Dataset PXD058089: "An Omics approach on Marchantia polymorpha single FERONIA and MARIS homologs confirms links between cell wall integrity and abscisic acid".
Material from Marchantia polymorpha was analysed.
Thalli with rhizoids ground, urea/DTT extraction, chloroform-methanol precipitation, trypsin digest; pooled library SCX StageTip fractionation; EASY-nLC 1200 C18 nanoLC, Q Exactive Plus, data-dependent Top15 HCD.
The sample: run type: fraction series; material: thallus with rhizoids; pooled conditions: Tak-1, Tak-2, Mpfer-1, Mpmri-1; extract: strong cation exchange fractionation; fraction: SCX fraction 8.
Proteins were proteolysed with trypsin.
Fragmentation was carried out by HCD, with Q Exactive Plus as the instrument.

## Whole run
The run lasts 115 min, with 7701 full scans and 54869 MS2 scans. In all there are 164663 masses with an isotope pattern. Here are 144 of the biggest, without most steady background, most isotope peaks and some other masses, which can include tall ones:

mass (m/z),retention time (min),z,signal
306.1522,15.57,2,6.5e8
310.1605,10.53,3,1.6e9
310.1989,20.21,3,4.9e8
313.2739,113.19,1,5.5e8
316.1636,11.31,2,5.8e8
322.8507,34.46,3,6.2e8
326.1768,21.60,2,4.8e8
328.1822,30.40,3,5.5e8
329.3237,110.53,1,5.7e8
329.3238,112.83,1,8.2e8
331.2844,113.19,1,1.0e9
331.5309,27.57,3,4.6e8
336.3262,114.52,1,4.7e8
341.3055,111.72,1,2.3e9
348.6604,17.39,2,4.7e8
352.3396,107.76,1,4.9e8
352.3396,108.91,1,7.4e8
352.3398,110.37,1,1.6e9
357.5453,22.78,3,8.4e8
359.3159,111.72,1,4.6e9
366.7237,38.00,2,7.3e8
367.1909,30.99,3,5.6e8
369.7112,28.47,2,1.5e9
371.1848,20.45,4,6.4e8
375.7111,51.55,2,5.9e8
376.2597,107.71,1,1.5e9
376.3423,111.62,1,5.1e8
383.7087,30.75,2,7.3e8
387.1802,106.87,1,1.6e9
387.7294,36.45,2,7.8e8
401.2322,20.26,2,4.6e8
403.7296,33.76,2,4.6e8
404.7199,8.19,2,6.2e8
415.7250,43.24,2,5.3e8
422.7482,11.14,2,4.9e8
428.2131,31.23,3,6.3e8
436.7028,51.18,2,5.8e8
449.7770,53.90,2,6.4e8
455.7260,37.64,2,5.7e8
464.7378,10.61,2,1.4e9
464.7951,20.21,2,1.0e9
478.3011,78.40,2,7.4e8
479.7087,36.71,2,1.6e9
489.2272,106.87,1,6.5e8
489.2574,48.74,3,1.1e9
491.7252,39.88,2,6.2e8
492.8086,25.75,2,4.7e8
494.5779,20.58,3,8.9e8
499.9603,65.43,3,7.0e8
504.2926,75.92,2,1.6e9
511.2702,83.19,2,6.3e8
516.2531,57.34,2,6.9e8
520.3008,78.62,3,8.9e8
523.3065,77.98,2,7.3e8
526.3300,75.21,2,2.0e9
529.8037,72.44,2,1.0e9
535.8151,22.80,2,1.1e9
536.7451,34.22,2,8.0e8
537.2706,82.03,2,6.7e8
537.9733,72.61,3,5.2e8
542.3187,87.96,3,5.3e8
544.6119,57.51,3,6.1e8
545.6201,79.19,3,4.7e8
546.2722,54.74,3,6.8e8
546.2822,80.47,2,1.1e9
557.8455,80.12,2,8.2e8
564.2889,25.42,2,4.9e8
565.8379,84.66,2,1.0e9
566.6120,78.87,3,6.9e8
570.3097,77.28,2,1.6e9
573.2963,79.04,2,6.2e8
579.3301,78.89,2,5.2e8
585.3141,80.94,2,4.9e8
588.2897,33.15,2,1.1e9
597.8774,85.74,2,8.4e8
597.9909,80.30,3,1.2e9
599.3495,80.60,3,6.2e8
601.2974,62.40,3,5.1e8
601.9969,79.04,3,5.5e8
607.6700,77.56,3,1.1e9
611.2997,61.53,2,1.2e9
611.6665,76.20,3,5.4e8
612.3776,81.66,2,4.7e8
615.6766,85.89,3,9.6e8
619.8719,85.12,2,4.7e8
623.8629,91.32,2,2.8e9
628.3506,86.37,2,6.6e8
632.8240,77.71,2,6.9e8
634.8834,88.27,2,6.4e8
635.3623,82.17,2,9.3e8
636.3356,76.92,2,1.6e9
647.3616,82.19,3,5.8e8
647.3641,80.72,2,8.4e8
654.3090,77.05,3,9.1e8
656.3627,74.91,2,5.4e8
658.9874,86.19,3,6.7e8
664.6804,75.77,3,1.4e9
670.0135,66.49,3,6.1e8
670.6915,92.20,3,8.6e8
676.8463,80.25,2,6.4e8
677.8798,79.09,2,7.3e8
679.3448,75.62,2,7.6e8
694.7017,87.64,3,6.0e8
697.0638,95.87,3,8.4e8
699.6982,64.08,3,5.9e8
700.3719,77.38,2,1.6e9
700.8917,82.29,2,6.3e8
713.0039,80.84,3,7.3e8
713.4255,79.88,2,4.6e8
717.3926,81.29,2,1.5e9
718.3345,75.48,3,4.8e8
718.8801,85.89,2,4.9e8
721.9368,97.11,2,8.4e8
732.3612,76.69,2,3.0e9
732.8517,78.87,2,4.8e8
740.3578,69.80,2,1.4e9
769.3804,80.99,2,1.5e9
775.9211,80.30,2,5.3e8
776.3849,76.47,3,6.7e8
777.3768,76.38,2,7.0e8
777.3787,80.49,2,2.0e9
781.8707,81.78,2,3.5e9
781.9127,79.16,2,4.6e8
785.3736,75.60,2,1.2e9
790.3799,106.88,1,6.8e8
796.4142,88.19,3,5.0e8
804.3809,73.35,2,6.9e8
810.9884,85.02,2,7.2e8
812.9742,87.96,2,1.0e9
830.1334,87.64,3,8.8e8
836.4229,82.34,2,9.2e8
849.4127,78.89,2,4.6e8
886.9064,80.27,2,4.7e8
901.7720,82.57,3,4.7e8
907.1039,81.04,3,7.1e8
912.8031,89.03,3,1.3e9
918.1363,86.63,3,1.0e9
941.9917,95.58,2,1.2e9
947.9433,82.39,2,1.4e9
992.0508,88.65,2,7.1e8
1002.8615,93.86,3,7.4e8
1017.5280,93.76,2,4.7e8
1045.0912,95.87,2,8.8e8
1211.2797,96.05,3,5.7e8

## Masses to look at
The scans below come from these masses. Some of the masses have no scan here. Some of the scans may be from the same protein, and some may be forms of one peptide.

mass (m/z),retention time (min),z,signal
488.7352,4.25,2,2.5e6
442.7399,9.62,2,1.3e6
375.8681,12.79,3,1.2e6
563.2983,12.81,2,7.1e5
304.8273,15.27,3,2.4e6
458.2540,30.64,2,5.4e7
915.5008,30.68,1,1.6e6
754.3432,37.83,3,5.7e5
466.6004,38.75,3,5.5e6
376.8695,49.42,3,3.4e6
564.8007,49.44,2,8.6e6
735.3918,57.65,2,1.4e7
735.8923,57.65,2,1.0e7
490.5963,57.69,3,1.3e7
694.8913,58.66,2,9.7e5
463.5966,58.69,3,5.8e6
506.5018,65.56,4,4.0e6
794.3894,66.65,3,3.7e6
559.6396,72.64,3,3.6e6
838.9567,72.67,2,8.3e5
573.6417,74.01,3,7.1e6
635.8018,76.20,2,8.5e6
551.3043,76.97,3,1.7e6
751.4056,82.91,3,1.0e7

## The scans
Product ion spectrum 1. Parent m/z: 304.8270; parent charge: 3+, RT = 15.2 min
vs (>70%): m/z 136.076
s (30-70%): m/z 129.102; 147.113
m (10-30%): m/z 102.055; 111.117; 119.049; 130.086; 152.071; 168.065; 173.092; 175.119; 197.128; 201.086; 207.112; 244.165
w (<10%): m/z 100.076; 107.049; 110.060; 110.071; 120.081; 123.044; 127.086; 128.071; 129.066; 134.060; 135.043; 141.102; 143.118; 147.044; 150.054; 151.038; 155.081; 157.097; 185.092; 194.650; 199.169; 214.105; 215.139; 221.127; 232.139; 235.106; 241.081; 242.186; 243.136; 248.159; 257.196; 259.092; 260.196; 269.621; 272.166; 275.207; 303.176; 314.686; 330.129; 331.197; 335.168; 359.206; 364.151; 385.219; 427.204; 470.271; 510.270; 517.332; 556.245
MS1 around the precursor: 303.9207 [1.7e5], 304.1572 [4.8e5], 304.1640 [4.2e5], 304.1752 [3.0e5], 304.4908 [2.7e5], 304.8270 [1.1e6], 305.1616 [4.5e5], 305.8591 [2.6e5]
Peak labels: no assignments
Potential peptides: not identified

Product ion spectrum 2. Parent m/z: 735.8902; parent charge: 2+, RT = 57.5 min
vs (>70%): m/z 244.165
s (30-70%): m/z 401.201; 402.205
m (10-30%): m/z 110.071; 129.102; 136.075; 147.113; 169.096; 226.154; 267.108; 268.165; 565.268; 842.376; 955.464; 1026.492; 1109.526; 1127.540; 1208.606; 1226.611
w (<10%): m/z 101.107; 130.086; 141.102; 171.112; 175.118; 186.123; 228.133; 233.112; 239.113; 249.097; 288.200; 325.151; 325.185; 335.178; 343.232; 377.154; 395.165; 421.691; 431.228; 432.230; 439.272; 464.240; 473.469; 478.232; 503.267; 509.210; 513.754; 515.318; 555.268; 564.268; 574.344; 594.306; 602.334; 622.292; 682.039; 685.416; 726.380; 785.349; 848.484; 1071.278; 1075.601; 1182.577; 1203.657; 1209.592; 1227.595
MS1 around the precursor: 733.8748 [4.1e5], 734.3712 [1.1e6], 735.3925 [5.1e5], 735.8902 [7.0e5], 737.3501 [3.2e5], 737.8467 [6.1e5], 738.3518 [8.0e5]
Peak labels:
y1: 147.11
y2: 244.17
y3: 343.23
y5: 515.32
y7: 685.42
y8: 848.48
y10: 1075.60
y11: 1203.66
y11^2+: 602.33
b2: 267.11
b3: 395.17
b4: 509.21
b5: 622.29
b6: 785.35
b7: 842.38
b7^2+: 421.69
b8: 955.46
b8^2+: 478.23
b9: 1026.49
b9^2+: 513.75
b10: 1127.54
b10^2+: 564.27
b11: 1226.61
y1-18: 129.10
y1-17: 130.09
y2-18: 226.15
b2-18: 249.10
b3-18: 377.15
b10-18: 1109.53
b10-18^2+: 555.27
b11-18: 1208.61
b11-17: 1209.59
a2: 239.11
prec-18^2+: 726.38
int(GI): 171.11
int(NL): 228.13
Imm-K: 101.11
Imm-H: 110.07
Imm-Y: 136.08
Potential peptides:
* HEQNLYGIATVPK at M+1 - 0.99

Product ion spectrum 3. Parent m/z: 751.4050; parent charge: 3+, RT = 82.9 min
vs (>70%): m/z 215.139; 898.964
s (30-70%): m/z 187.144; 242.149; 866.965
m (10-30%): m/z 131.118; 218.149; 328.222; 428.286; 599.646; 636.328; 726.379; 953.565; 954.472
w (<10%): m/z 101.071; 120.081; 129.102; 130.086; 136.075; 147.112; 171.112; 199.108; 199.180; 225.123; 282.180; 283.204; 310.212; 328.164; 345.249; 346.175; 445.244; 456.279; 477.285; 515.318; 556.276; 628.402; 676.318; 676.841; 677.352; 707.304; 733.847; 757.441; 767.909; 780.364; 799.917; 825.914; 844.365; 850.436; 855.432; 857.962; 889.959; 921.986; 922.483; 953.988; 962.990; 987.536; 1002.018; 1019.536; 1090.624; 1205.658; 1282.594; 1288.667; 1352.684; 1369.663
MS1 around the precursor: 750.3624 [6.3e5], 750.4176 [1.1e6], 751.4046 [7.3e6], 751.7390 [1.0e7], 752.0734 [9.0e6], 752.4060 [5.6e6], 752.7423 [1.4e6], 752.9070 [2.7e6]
Peak labels: no assignments
Potential peptides: unknown

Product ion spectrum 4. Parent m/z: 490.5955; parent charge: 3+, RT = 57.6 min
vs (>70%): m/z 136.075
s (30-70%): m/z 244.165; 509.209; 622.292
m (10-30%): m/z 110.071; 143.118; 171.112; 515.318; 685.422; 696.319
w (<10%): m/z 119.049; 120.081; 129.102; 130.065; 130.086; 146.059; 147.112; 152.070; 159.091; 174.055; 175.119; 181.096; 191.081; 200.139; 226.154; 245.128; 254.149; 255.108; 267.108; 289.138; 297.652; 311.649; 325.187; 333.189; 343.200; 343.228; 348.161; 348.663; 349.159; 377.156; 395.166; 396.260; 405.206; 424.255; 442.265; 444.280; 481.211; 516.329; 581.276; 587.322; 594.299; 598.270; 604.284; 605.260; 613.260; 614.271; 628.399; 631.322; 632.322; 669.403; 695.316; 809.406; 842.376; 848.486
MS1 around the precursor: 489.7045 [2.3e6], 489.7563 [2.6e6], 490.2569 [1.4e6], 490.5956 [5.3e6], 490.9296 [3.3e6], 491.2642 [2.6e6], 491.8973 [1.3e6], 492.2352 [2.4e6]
Peak labels:
y1: 147.11
y2: 244.17
y4: 444.28
y5: 515.32
y6: 628.40
y7: 685.42
y8: 848.49
b2: 267.11
b3: 395.17
b4: 509.21
b4^2+: 255.11
b5: 622.29
b5^2+: 311.65
b7: 842.38
y1-18: 129.10
y1-17: 130.09
y2-18: 226.15
b3-18: 377.16
b5-18: 604.28
b5-17: 605.26
a4: 481.21
a5: 594.30
int(GI-28): 143.12
int(GI): 171.11
Imm-H: 110.07
Imm-Y: 136.08
Potential peptides:
* HEQNLYGIATVPK - 0.99

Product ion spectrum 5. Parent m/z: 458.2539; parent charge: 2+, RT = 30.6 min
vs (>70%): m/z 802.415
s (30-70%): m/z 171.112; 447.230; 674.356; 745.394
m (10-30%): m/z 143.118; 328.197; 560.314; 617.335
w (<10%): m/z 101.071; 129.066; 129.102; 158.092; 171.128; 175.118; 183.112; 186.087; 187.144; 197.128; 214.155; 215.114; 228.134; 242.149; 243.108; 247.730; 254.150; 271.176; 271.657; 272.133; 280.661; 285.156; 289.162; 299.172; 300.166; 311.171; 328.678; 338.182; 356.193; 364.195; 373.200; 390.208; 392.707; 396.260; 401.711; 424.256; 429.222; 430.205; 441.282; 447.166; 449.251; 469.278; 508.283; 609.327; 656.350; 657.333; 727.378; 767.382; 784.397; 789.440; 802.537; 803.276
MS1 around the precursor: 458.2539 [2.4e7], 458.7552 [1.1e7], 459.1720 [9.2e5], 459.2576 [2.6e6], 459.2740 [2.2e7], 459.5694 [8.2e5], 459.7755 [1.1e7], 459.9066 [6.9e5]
Peak labels:
y1: 175.12
y3: 289.16
y4: 390.21
y5: 447.23
y6: 560.31
y6^2+: 280.66
y7: 617.34
y8: 674.36
y9: 745.39
y9^2+: 373.20
y10: 802.42
y10^2+: 401.71
b2: 171.11
b3: 242.15
b4: 299.17
b5: 356.19
b6: 469.28
y1-17: 158.09
y2-17: 215.11
y3-17: 272.13
y5-18: 429.22
y5-17: 430.21
y6-18^2+: 271.66
y7-18^2+: 300.17
y8-18: 656.35
y8-17: 657.33
y8-18^2+: 328.68
y9-18: 727.38
y9-18^2+: 364.20
y10-18: 784.40
y10-18^2+: 392.71
b5-18: 338.18
b7-18: 508.28
a2: 143.12
a3: 214.16
a4: 271.18
a5: 328.20
a6: 441.28
prec-18^2+: 449.25
int(GA-28): 101.07
int(GA): 129.07
int(GAG): 186.09
int(GGL): 228.13
int(GAGG): 243.11
int(GGLG): 285.16
Potential peptides:
* IGAGGLGTGGR - 0.99

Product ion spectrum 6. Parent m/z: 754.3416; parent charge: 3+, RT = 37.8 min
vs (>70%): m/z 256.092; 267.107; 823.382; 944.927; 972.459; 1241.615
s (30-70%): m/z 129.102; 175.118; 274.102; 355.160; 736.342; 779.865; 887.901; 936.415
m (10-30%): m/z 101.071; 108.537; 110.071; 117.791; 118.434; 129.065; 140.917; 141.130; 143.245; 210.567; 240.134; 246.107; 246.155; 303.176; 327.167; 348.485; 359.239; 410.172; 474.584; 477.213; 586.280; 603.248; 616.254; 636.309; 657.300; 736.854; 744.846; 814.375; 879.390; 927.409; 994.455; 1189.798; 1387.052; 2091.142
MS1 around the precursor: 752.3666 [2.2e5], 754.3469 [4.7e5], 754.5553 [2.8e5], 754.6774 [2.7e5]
Peak labels:
y1: 175.12
y7: 657.30
y10: 972.46
y13^2+: 636.31
y15^2+: 736.34
y16^2+: 779.87
y17^2+: 823.38
y18^2+: 887.90
y19^2+: 944.93
y20^2+: 994.46
b3: 274.10
b6: 616.25
y17-18^2+: 814.38
y18-17^2+: 879.39
y19-17^2+: 936.42
b3-18: 256.09
b4-18: 355.16
a3: 246.11
Imm-H: 110.07
Potential peptides:
* [+42.0106]-SGSVNESSAENGKPFASSGHGGR - 0.90

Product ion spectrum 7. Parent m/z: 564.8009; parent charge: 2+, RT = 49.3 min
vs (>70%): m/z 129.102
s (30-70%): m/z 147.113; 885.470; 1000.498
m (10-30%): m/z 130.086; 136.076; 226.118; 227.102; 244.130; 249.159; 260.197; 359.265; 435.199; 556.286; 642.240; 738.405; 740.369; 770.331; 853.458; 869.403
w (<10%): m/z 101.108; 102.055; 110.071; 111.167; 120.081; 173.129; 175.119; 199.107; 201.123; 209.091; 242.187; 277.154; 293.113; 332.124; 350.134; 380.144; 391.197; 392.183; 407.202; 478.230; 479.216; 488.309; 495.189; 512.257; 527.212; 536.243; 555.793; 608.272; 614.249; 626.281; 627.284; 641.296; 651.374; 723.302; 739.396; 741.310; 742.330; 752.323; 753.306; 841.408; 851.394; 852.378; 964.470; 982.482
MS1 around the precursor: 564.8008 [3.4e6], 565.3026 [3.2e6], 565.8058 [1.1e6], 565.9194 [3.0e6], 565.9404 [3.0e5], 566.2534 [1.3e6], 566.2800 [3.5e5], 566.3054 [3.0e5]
Peak labels:
y1: 147.11
y2: 260.20
y3: 359.27
y4: 488.31
y5: 651.37
y6: 738.41
y7: 885.47
y8: 1000.50
b2: 244.13
b3: 391.20
b4: 478.23
b5: 641.30
b6: 770.33
b7: 869.40
b8: 982.48
y1-18: 129.10
y1-17: 130.09
y2-18: 242.19
b2-18: 226.12
b2-17: 227.10
b6-18: 752.32
b6-17: 753.31
b7-18: 851.39
b7-17: 852.38
b8-18: 964.47
a1: 101.11
a7: 841.41
prec-18^2+: 555.79
prec-17^2+: 556.29
int(YE): 293.11
int(DFS-18): 332.12
int(DFS): 350.13
int(SYE): 380.14
int(YEV): 392.18
int(SYEV): 479.22
int(FSYE): 527.21
Imm-E: 102.06
Imm-F: 120.08
Imm-Y: 136.08
Potential peptides:
* KDFSYEVIK - 0.99

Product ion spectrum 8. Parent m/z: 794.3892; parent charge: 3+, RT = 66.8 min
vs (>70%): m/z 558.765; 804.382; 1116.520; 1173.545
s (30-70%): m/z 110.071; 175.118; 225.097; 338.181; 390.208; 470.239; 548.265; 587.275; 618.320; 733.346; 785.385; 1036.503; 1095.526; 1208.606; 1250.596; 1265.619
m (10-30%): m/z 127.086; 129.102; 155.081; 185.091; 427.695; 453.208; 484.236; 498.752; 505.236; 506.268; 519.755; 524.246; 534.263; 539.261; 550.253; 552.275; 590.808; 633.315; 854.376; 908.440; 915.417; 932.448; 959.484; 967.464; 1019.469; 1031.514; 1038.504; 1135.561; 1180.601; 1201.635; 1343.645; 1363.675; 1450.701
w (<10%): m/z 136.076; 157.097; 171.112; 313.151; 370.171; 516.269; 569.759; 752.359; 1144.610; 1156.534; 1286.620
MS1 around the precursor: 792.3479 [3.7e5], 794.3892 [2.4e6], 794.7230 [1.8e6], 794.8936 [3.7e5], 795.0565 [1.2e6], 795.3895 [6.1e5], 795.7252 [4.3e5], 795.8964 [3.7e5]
Peak labels:
y1: 175.12
y3: 390.21
y4: 505.24
y5: 618.32
y6: 733.35
y7: 804.38
y8: 932.45
y9: 1019.47
y10: 1116.52
y10^2+: 558.77
y11: 1173.55
y11^2+: 587.28
y12: 1286.62
y13: 1343.65
b2: 155.08
b5: 506.27
b9: 854.38
b9^2+: 427.70
b10: 967.46
b10^2+: 484.24
b11: 1038.50
b11^2+: 519.76
b12: 1095.53
b12^2+: 548.27
b13: 1208.61
b14: 1265.62
b14^2+: 633.32
y8-17: 915.42
y10-17^2+: 550.25
y11-17: 1156.53
b12-18^2+: 539.26
b13-64: 1144.61
b14-64: 1201.64
a2: 127.09
int(PS-28): 157.10
int(GL): 171.11
int(PS): 185.09
int(PSQ): 313.15
int(GPSQ): 370.17
Imm-H: 110.07
Potential peptides:
* PGTLHGSM[+15.9949]GLAGLGPSQADLDSQR - 0.98

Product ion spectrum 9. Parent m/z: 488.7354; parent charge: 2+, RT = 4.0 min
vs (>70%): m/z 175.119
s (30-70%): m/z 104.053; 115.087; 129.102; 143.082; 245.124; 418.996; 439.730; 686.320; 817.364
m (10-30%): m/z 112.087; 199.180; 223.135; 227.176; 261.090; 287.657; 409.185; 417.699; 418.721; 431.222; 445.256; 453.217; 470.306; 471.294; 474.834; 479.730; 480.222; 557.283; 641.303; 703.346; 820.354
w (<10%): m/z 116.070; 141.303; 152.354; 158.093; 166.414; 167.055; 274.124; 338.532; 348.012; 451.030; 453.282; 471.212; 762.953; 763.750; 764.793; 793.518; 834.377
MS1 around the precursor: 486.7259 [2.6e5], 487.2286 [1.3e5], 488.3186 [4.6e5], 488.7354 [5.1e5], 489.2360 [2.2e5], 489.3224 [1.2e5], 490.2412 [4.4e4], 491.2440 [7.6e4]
Peak labels:
y1: 175.12
y3: 445.26
y4^2+: 287.66
y5: 703.35
y6: 834.38
y6^2+: 417.70
y7^2+: 453.22
b2: 143.08
b3: 274.12
y1-17: 158.09
y4-17: 557.28
y5-17: 686.32
y6-17: 817.36
y6-17^2+: 409.19
a2: 115.09
prec-18^2+: 479.73
prec-17^2+: 480.22
int(ME): 261.09
Imm-M: 104.05
Imm-R-17: 112.09
Potential peptides:
* AAMEENRR - 0.99

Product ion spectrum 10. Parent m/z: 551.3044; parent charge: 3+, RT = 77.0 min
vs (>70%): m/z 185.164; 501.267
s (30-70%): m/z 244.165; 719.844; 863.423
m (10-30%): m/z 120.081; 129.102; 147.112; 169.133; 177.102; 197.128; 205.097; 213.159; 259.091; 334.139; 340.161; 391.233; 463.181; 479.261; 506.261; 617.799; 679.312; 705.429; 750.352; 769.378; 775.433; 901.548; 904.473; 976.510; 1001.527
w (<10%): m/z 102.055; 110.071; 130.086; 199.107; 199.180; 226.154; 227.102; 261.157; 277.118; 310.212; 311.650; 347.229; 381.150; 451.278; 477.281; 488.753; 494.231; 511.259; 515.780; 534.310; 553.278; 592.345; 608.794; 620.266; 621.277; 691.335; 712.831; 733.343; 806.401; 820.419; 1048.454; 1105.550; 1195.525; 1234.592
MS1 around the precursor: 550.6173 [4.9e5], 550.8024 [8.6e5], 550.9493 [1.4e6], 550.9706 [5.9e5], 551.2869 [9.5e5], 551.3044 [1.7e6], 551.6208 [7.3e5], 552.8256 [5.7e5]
Peak labels:
y1: 147.11
y2: 261.16
y4: 479.26
y5: 592.35
y6: 705.43
y8: 901.55
y8^2+: 451.28
b3: 381.15
b4: 494.23
b5^2+: 311.65
b6: 679.31
b6^2+: 340.16
b7: 750.35
y1-18: 129.10
y1-17: 130.09
Imm-H: 110.07
Imm-F: 120.08
Potential peptides:
* HQDLQGAPVLIFANK at M+1 - 0.99

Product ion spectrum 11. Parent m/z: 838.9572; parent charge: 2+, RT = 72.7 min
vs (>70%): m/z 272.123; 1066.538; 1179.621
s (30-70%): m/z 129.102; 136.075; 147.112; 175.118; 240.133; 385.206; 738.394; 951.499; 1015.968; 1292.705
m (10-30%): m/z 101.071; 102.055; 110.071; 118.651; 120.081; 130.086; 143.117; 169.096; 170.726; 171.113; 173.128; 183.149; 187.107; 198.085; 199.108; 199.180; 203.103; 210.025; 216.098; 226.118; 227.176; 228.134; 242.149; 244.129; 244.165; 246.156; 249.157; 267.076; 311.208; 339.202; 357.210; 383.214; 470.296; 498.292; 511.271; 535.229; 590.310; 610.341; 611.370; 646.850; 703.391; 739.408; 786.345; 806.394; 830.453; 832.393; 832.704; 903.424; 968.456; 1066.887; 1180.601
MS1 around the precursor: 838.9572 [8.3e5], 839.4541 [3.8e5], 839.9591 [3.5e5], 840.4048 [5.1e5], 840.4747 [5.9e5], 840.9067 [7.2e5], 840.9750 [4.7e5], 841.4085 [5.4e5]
Peak labels:
y1: 175.12
y2: 246.16
y3: 383.21
y4: 511.27
y5: 610.34
y6: 738.39
y8: 951.50
y9: 1066.54
y10: 1179.62
y10^2+: 590.31
y11: 1292.71
y11^2+: 646.85
y12^2+: 703.39
b3: 272.12
b4: 385.21
b5: 498.29
b6: 611.37
a3: 244.13
a4: 357.21
a5: 470.30
int(LL-28): 199.18
int(LL): 227.18
int(VQ): 228.13
Imm-Q: 101.07
Imm-H: 110.07
Potential peptides:
* GDVLLLDNVQVQHAR - 0.99

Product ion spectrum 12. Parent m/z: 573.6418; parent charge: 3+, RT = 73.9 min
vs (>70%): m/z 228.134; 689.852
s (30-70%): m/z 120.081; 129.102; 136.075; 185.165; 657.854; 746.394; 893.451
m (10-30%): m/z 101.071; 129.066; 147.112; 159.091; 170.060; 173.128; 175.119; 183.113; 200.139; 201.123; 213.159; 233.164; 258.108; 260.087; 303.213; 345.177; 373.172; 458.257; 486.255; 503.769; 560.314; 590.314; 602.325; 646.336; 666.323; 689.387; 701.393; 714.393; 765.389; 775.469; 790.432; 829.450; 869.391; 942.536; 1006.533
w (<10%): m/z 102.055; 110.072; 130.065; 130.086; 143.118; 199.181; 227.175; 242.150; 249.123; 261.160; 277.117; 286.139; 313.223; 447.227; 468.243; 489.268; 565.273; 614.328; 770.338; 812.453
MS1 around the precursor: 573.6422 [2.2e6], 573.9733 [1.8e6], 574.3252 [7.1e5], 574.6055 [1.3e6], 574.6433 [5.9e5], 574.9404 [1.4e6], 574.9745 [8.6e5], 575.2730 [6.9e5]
Peak labels:
y1: 147.11
y2: 303.21
y4: 565.27
y5: 666.32
y6: 765.39
y7: 893.45
y7^2+: 447.23
y8: 1006.53
y8^2+: 503.77
y9^2+: 560.31
y11^2+: 646.34
y12^2+: 689.85
y13^2+: 746.39
b2: 129.07
b3: 228.13
y1-18: 129.10
y1-17: 130.09
y5-64: 602.33
y6-64: 701.39
y7-64: 829.45
y8-64: 942.54
y12-64^2+: 657.85
y13-64^2+: 714.39
a2: 101.07
a3: 200.14
int(IS-28): 173.13
int(IS-18): 183.11
int(VI-28): 185.17
int(IL-28): 199.18
int(IS): 201.12
int(VI): 213.16
int(IL): 227.18
int(LQ): 242.15
int(SGD): 260.09
int(GDI): 286.14
int(ISGD): 373.17
Potential peptides:
* GAVISGDILQVTM[+15.9949]DRK - 0.99

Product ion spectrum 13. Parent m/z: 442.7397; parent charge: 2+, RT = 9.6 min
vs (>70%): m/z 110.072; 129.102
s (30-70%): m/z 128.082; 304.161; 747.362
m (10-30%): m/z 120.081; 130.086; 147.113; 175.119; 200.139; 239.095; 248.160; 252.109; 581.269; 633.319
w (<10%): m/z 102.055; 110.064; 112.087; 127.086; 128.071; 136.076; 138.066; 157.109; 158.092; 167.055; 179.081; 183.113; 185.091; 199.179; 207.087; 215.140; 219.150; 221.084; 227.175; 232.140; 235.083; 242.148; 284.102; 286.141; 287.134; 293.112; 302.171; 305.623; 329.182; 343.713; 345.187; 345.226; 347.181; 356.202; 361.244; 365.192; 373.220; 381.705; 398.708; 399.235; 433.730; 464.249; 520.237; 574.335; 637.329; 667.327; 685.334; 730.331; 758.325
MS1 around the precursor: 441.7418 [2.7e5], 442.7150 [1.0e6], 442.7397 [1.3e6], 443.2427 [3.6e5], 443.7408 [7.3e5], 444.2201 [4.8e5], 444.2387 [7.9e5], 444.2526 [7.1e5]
Peak labels: no assignments
Potential peptides: none found
Some peaks fit a peptide that may have been co-isolated: HNITDER [z=2] - y1 175.12, b2 252.11, y2 304.16, b3 365.19, y4 520.24, b5 581.27, y5 633.32, y6 747.36

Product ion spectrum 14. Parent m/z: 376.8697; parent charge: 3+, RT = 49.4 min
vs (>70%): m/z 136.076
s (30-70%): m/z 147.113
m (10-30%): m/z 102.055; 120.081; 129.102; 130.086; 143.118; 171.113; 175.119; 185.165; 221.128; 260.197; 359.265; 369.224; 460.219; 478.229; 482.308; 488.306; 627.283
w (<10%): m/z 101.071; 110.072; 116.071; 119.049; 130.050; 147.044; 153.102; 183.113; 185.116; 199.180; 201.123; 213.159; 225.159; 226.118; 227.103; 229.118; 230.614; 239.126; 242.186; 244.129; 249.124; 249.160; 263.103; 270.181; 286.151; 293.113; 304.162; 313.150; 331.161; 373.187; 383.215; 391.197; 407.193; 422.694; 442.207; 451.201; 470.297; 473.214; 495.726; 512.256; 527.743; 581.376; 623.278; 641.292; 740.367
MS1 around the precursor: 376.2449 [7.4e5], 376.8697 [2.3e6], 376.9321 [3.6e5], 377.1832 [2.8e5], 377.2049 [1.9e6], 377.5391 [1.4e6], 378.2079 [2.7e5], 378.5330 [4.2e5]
The same neutral mass as scan 7, at another charge and at about the same time. The peaks in common include scan 7's b2, b3, b4, b5, y1, y2, y3 and y4.
Peak labels:
y1: 147.11
y2: 260.20
y3: 359.27
y4: 488.31
b2: 244.13
b3: 391.20
b4: 478.23
b5: 641.29
y1-18: 129.10
y1-17: 130.09
y2-18: 242.19
y4-18: 470.30
b2-18: 226.12
b2-17: 227.10
b3-18: 373.19
b4-18: 460.22
b4-18^2+: 230.61
b5-18: 623.28
int(VI-28): 185.17
int(EV-28): 201.12
int(VI): 213.16
int(EV): 229.12
int(DF): 263.10
int(YE): 293.11
Imm-E: 102.06
Imm-F: 120.08
Imm-Y: 136.08
Potential peptides:
* KDFSYEVIK - 0.99
Likely co-fragmented peptide: YIIIDEAHR [z=3] - y1 175.12, y3 383.22, y4 512.26, y5 627.28, y6 740.37

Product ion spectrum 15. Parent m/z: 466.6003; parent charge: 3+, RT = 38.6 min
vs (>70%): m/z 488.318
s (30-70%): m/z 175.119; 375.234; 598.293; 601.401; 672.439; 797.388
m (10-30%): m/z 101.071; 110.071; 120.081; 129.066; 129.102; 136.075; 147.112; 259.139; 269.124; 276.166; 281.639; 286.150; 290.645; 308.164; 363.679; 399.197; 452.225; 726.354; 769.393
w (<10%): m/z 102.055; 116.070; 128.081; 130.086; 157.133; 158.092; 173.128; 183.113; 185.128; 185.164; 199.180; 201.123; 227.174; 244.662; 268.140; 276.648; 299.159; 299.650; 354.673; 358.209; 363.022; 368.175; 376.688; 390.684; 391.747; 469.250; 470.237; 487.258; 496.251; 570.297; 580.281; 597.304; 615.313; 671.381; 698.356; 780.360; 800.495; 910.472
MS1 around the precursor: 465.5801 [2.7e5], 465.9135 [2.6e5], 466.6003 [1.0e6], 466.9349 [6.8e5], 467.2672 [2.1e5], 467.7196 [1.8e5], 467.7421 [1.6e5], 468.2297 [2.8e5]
Peak labels:
y1: 175.12
y2: 276.17
y3: 375.23
y4: 488.32
y4^2+: 244.66
y5: 601.40
y6: 672.44
y7: 800.50
b2: 286.15
b4: 470.24
b5: 598.29
b5^2+: 299.65
b6: 726.35
b6^2+: 363.68
b7: 797.39
b7^2+: 399.20
b8: 910.47
y1-17: 158.09
y2-17: 259.14
y3-17: 358.21
y7-18^2+: 391.75
b2-18: 268.14
b2-17: 269.12
b4-18: 452.23
b5-18: 580.28
b5-18^2+: 290.65
b6-18^2+: 354.67
b7-17: 780.36
b7-17^2+: 390.68
a1: 102.06
a5: 570.30
a6: 698.36
a7: 769.39
int(AI-28): 157.13
int(VT-28): 173.13
int(VT-18): 183.11
int(AI): 185.13
int(IL-28): 199.18
int(VT): 201.12
int(IL): 227.17
int(RPSQ): 469.25
Imm-Q: 101.07
Potential peptides:
* ERPSQQAILVTR - 0.99

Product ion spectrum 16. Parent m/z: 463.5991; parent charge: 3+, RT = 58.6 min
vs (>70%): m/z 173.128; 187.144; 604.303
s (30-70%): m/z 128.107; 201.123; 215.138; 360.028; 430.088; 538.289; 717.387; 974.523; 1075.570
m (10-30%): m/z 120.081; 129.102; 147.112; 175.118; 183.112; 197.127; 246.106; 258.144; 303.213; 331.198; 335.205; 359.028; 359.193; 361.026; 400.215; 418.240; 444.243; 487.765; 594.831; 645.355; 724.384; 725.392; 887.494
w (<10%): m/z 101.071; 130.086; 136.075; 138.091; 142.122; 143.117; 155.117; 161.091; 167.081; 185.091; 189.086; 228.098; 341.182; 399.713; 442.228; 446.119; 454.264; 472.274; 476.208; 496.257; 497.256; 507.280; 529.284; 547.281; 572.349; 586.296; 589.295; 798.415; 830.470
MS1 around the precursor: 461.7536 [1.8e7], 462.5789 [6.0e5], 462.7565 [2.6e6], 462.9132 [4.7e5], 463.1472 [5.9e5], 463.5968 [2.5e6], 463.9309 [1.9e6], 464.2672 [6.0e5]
Peak labels:
y1: 147.11
y2: 303.21
y3: 418.24
y4: 547.28
y5: 604.30
y6: 717.39
y6^2+: 359.19
y7: 830.47
y8: 887.49
y9: 974.52
y9^2+: 487.77
y10: 1075.57
y10^2+: 538.29
y11^2+: 594.83
y12^2+: 645.36
b2: 201.12
y1-18: 129.10
y1-17: 130.09
y5-18: 586.30
y10-18^2+: 529.28
b2-18: 183.11
a2: 173.13
int(TS-28): 161.09
int(TI-28): 187.14
int(TS): 189.09
int(TI-18): 197.13
int(TI): 215.14
int(TSG-18): 228.10
int(TSG): 246.11
int(SGL): 258.14
Potential peptides:
* VTITSGLLGEDRK - 0.90

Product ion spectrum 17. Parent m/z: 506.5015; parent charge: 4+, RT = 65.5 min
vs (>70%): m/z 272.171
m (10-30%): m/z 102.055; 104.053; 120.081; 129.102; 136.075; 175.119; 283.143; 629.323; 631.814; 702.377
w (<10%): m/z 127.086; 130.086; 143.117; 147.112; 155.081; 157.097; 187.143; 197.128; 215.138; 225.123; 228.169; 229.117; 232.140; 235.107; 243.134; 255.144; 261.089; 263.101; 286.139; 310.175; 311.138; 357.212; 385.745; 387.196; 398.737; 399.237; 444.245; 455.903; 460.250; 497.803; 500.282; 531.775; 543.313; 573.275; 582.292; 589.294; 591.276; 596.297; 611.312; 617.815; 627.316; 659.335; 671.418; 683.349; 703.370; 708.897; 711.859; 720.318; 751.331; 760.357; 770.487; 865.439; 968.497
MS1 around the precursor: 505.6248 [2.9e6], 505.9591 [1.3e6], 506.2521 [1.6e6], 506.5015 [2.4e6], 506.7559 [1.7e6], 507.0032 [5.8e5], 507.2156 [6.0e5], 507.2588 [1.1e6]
Peak labels:
y1: 175.12
y2: 272.17
y3: 387.20
y4: 500.28
y5: 629.32
y6: 760.36
b2: 228.17
b3: 357.21
b4: 444.25
b5: 543.31
b9^2+: 531.78
b10^2+: 596.30
b11^2+: 631.81
y2-17: 255.14
y5-18: 611.31
int(EL-28): 215.14
int(EL-18): 225.12
int(VE): 229.12
int(FD-28): 235.11
int(EL): 243.13
int(ME): 261.09
int(FD): 263.10
Imm-E: 102.06
Imm-M: 104.05
Imm-F: 120.08
Potential peptides:
* VKESVEKFDEAMELDPR at M+1 - 0.99

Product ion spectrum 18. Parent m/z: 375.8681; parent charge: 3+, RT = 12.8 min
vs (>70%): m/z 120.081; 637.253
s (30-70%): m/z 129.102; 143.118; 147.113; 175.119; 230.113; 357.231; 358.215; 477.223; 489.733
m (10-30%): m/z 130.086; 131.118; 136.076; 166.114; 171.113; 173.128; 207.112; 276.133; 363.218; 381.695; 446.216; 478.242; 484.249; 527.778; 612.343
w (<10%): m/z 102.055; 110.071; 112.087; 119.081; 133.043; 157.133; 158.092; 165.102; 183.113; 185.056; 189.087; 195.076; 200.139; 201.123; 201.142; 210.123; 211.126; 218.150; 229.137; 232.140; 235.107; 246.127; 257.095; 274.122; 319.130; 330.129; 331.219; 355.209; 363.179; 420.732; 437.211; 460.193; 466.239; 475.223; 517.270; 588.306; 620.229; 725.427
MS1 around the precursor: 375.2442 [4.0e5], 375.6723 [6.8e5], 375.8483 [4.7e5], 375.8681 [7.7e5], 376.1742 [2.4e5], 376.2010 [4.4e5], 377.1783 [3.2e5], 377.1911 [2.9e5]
Peak labels:
y1: 147.11
y2: 218.15
y3: 355.21
y4: 484.25
y5: 612.34
y6: 725.43
y6^2+: 363.22
y7^2+: 420.73
y8^2+: 478.24
y9^2+: 527.78
b2: 171.11
y1-18: 129.10
y1-17: 130.09
y2-18: 200.14
y2-17: 201.12
y4-18: 466.24
b8-17^2+: 446.22
a2: 143.12
int(VDD): 330.13
Imm-E: 102.06
Imm-H: 110.07
Potential peptides:
* AVDDLKEHAK - 0.99

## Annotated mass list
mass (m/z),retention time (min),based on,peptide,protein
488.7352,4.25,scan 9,AAMEENRR,TCP domain-containing protein (A0AAF6BXS8)
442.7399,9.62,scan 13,unknown,-
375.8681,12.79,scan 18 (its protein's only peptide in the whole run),AVDDLKEHAK,OBG-type G domain-containing protein (A0A176WB12) (rests on one peptide)
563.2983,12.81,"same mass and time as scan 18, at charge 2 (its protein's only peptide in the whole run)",AVDDLKEHAK,OBG-type G domain-containing protein (A0A176WB12) (rests on one peptide)
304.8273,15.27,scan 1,unknown,-
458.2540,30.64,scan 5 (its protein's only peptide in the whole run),IGAGGLGTGGR,CCHC-type domain-containing protein (A0A176VSS0) (rests on one peptide)
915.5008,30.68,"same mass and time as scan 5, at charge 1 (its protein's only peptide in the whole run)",IGAGGLGTGGR,CCHC-type domain-containing protein (A0A176VSS0) (rests on one peptide)
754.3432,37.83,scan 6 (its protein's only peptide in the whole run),[+42.0106]-SGSVNESSAENGKPFASSGHGGR,Amino acid permease/ SLC12A domain-containing protein (A0A176VNL0) (rests on one peptide)
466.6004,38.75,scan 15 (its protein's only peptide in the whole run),ERPSQQAILVTR,Uncharacterized protein (A0A176W6D0) (rests on one peptide)
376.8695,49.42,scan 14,KDFSYEVIK,YdbS-like PH domain-containing protein (A0AAF6AUF5)
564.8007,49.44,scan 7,KDFSYEVIK,YdbS-like PH domain-containing protein (A0AAF6AUF5)
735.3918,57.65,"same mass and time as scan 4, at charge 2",HEQNLYGIATVPK,Metallo-beta-lactamase domain-containing protein (A0A176VQA1)
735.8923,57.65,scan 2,HEQNLYGIATVPK at M+1,Metallo-beta-lactamase domain-containing protein (A0A176VQA1)
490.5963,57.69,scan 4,HEQNLYGIATVPK,Metallo-beta-lactamase domain-containing protein (A0A176VQA1)
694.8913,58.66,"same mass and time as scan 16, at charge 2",VTITSGLLGEDRK,YdbS-like PH domain-containing protein (A0AAF6AUF5)
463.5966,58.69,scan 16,VTITSGLLGEDRK,YdbS-like PH domain-containing protein (A0AAF6AUF5)
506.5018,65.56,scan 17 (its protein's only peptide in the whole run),VKESVEKFDEAMELDPR at M+1,Uncharacterized protein (A0A176W6D0) (rests on one peptide)
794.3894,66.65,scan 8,PGTLHGSM[+15.9949]GLAGLGPSQADLDSQR,TCP domain-containing protein (A0AAF6BXS8)
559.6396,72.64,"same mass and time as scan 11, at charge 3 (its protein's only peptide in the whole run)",GDVLLLDNVQVQHAR,TauD/TfdA-like domain-containing protein (A0A176VNC0) (rests on one peptide)
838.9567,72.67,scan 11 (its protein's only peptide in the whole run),GDVLLLDNVQVQHAR,TauD/TfdA-like domain-containing protein (A0A176VNC0) (rests on one peptide)
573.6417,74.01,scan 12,GAVISGDILQVTM[+15.9949]DRK,Metallo-beta-lactamase domain-containing protein (A0A176VQA1)
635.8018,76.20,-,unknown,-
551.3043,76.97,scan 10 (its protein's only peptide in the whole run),HQDLQGAPVLIFANK at M+1,TauD/TfdA-like domain-containing protein (A0A176VNC0) (rests on one peptide)
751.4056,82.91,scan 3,unknown,-

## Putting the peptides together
- Scans 2, 4 and 12: 2 peptides of Metallo-beta-lactamase domain-containing protein (AXG93_1544s1100, A0A176VQA1). These scans cover residues 66-78 and 199-214 of its 283 residues.
- Scans 7, 14 and 16: 2 peptides of YdbS-like PH domain-containing protein (Mp_1g26190, A0AAF6AUF5). These scans cover residues 132-152 of its 221 residues.
- Scans 8 and 9: 2 peptides of TCP domain-containing protein (Mp_7g09490, A0AAF6BXS8). These scans cover residues 385-408 and 437-444 of its 723 residues.
- Scans 10 and 11: 2 peptides of TauD/TfdA-like domain-containing protein (AXG93_868s1240, A0A176VNC0). These scans cover residues 120-134 and 627-641 of its 656 residues.
- Scans 15 and 17: 2 peptides of Uncharacterized protein (AXG93_638s1510, A0A176W6D0). These scans cover residues 99-110 and 121-137 of its 296 residues.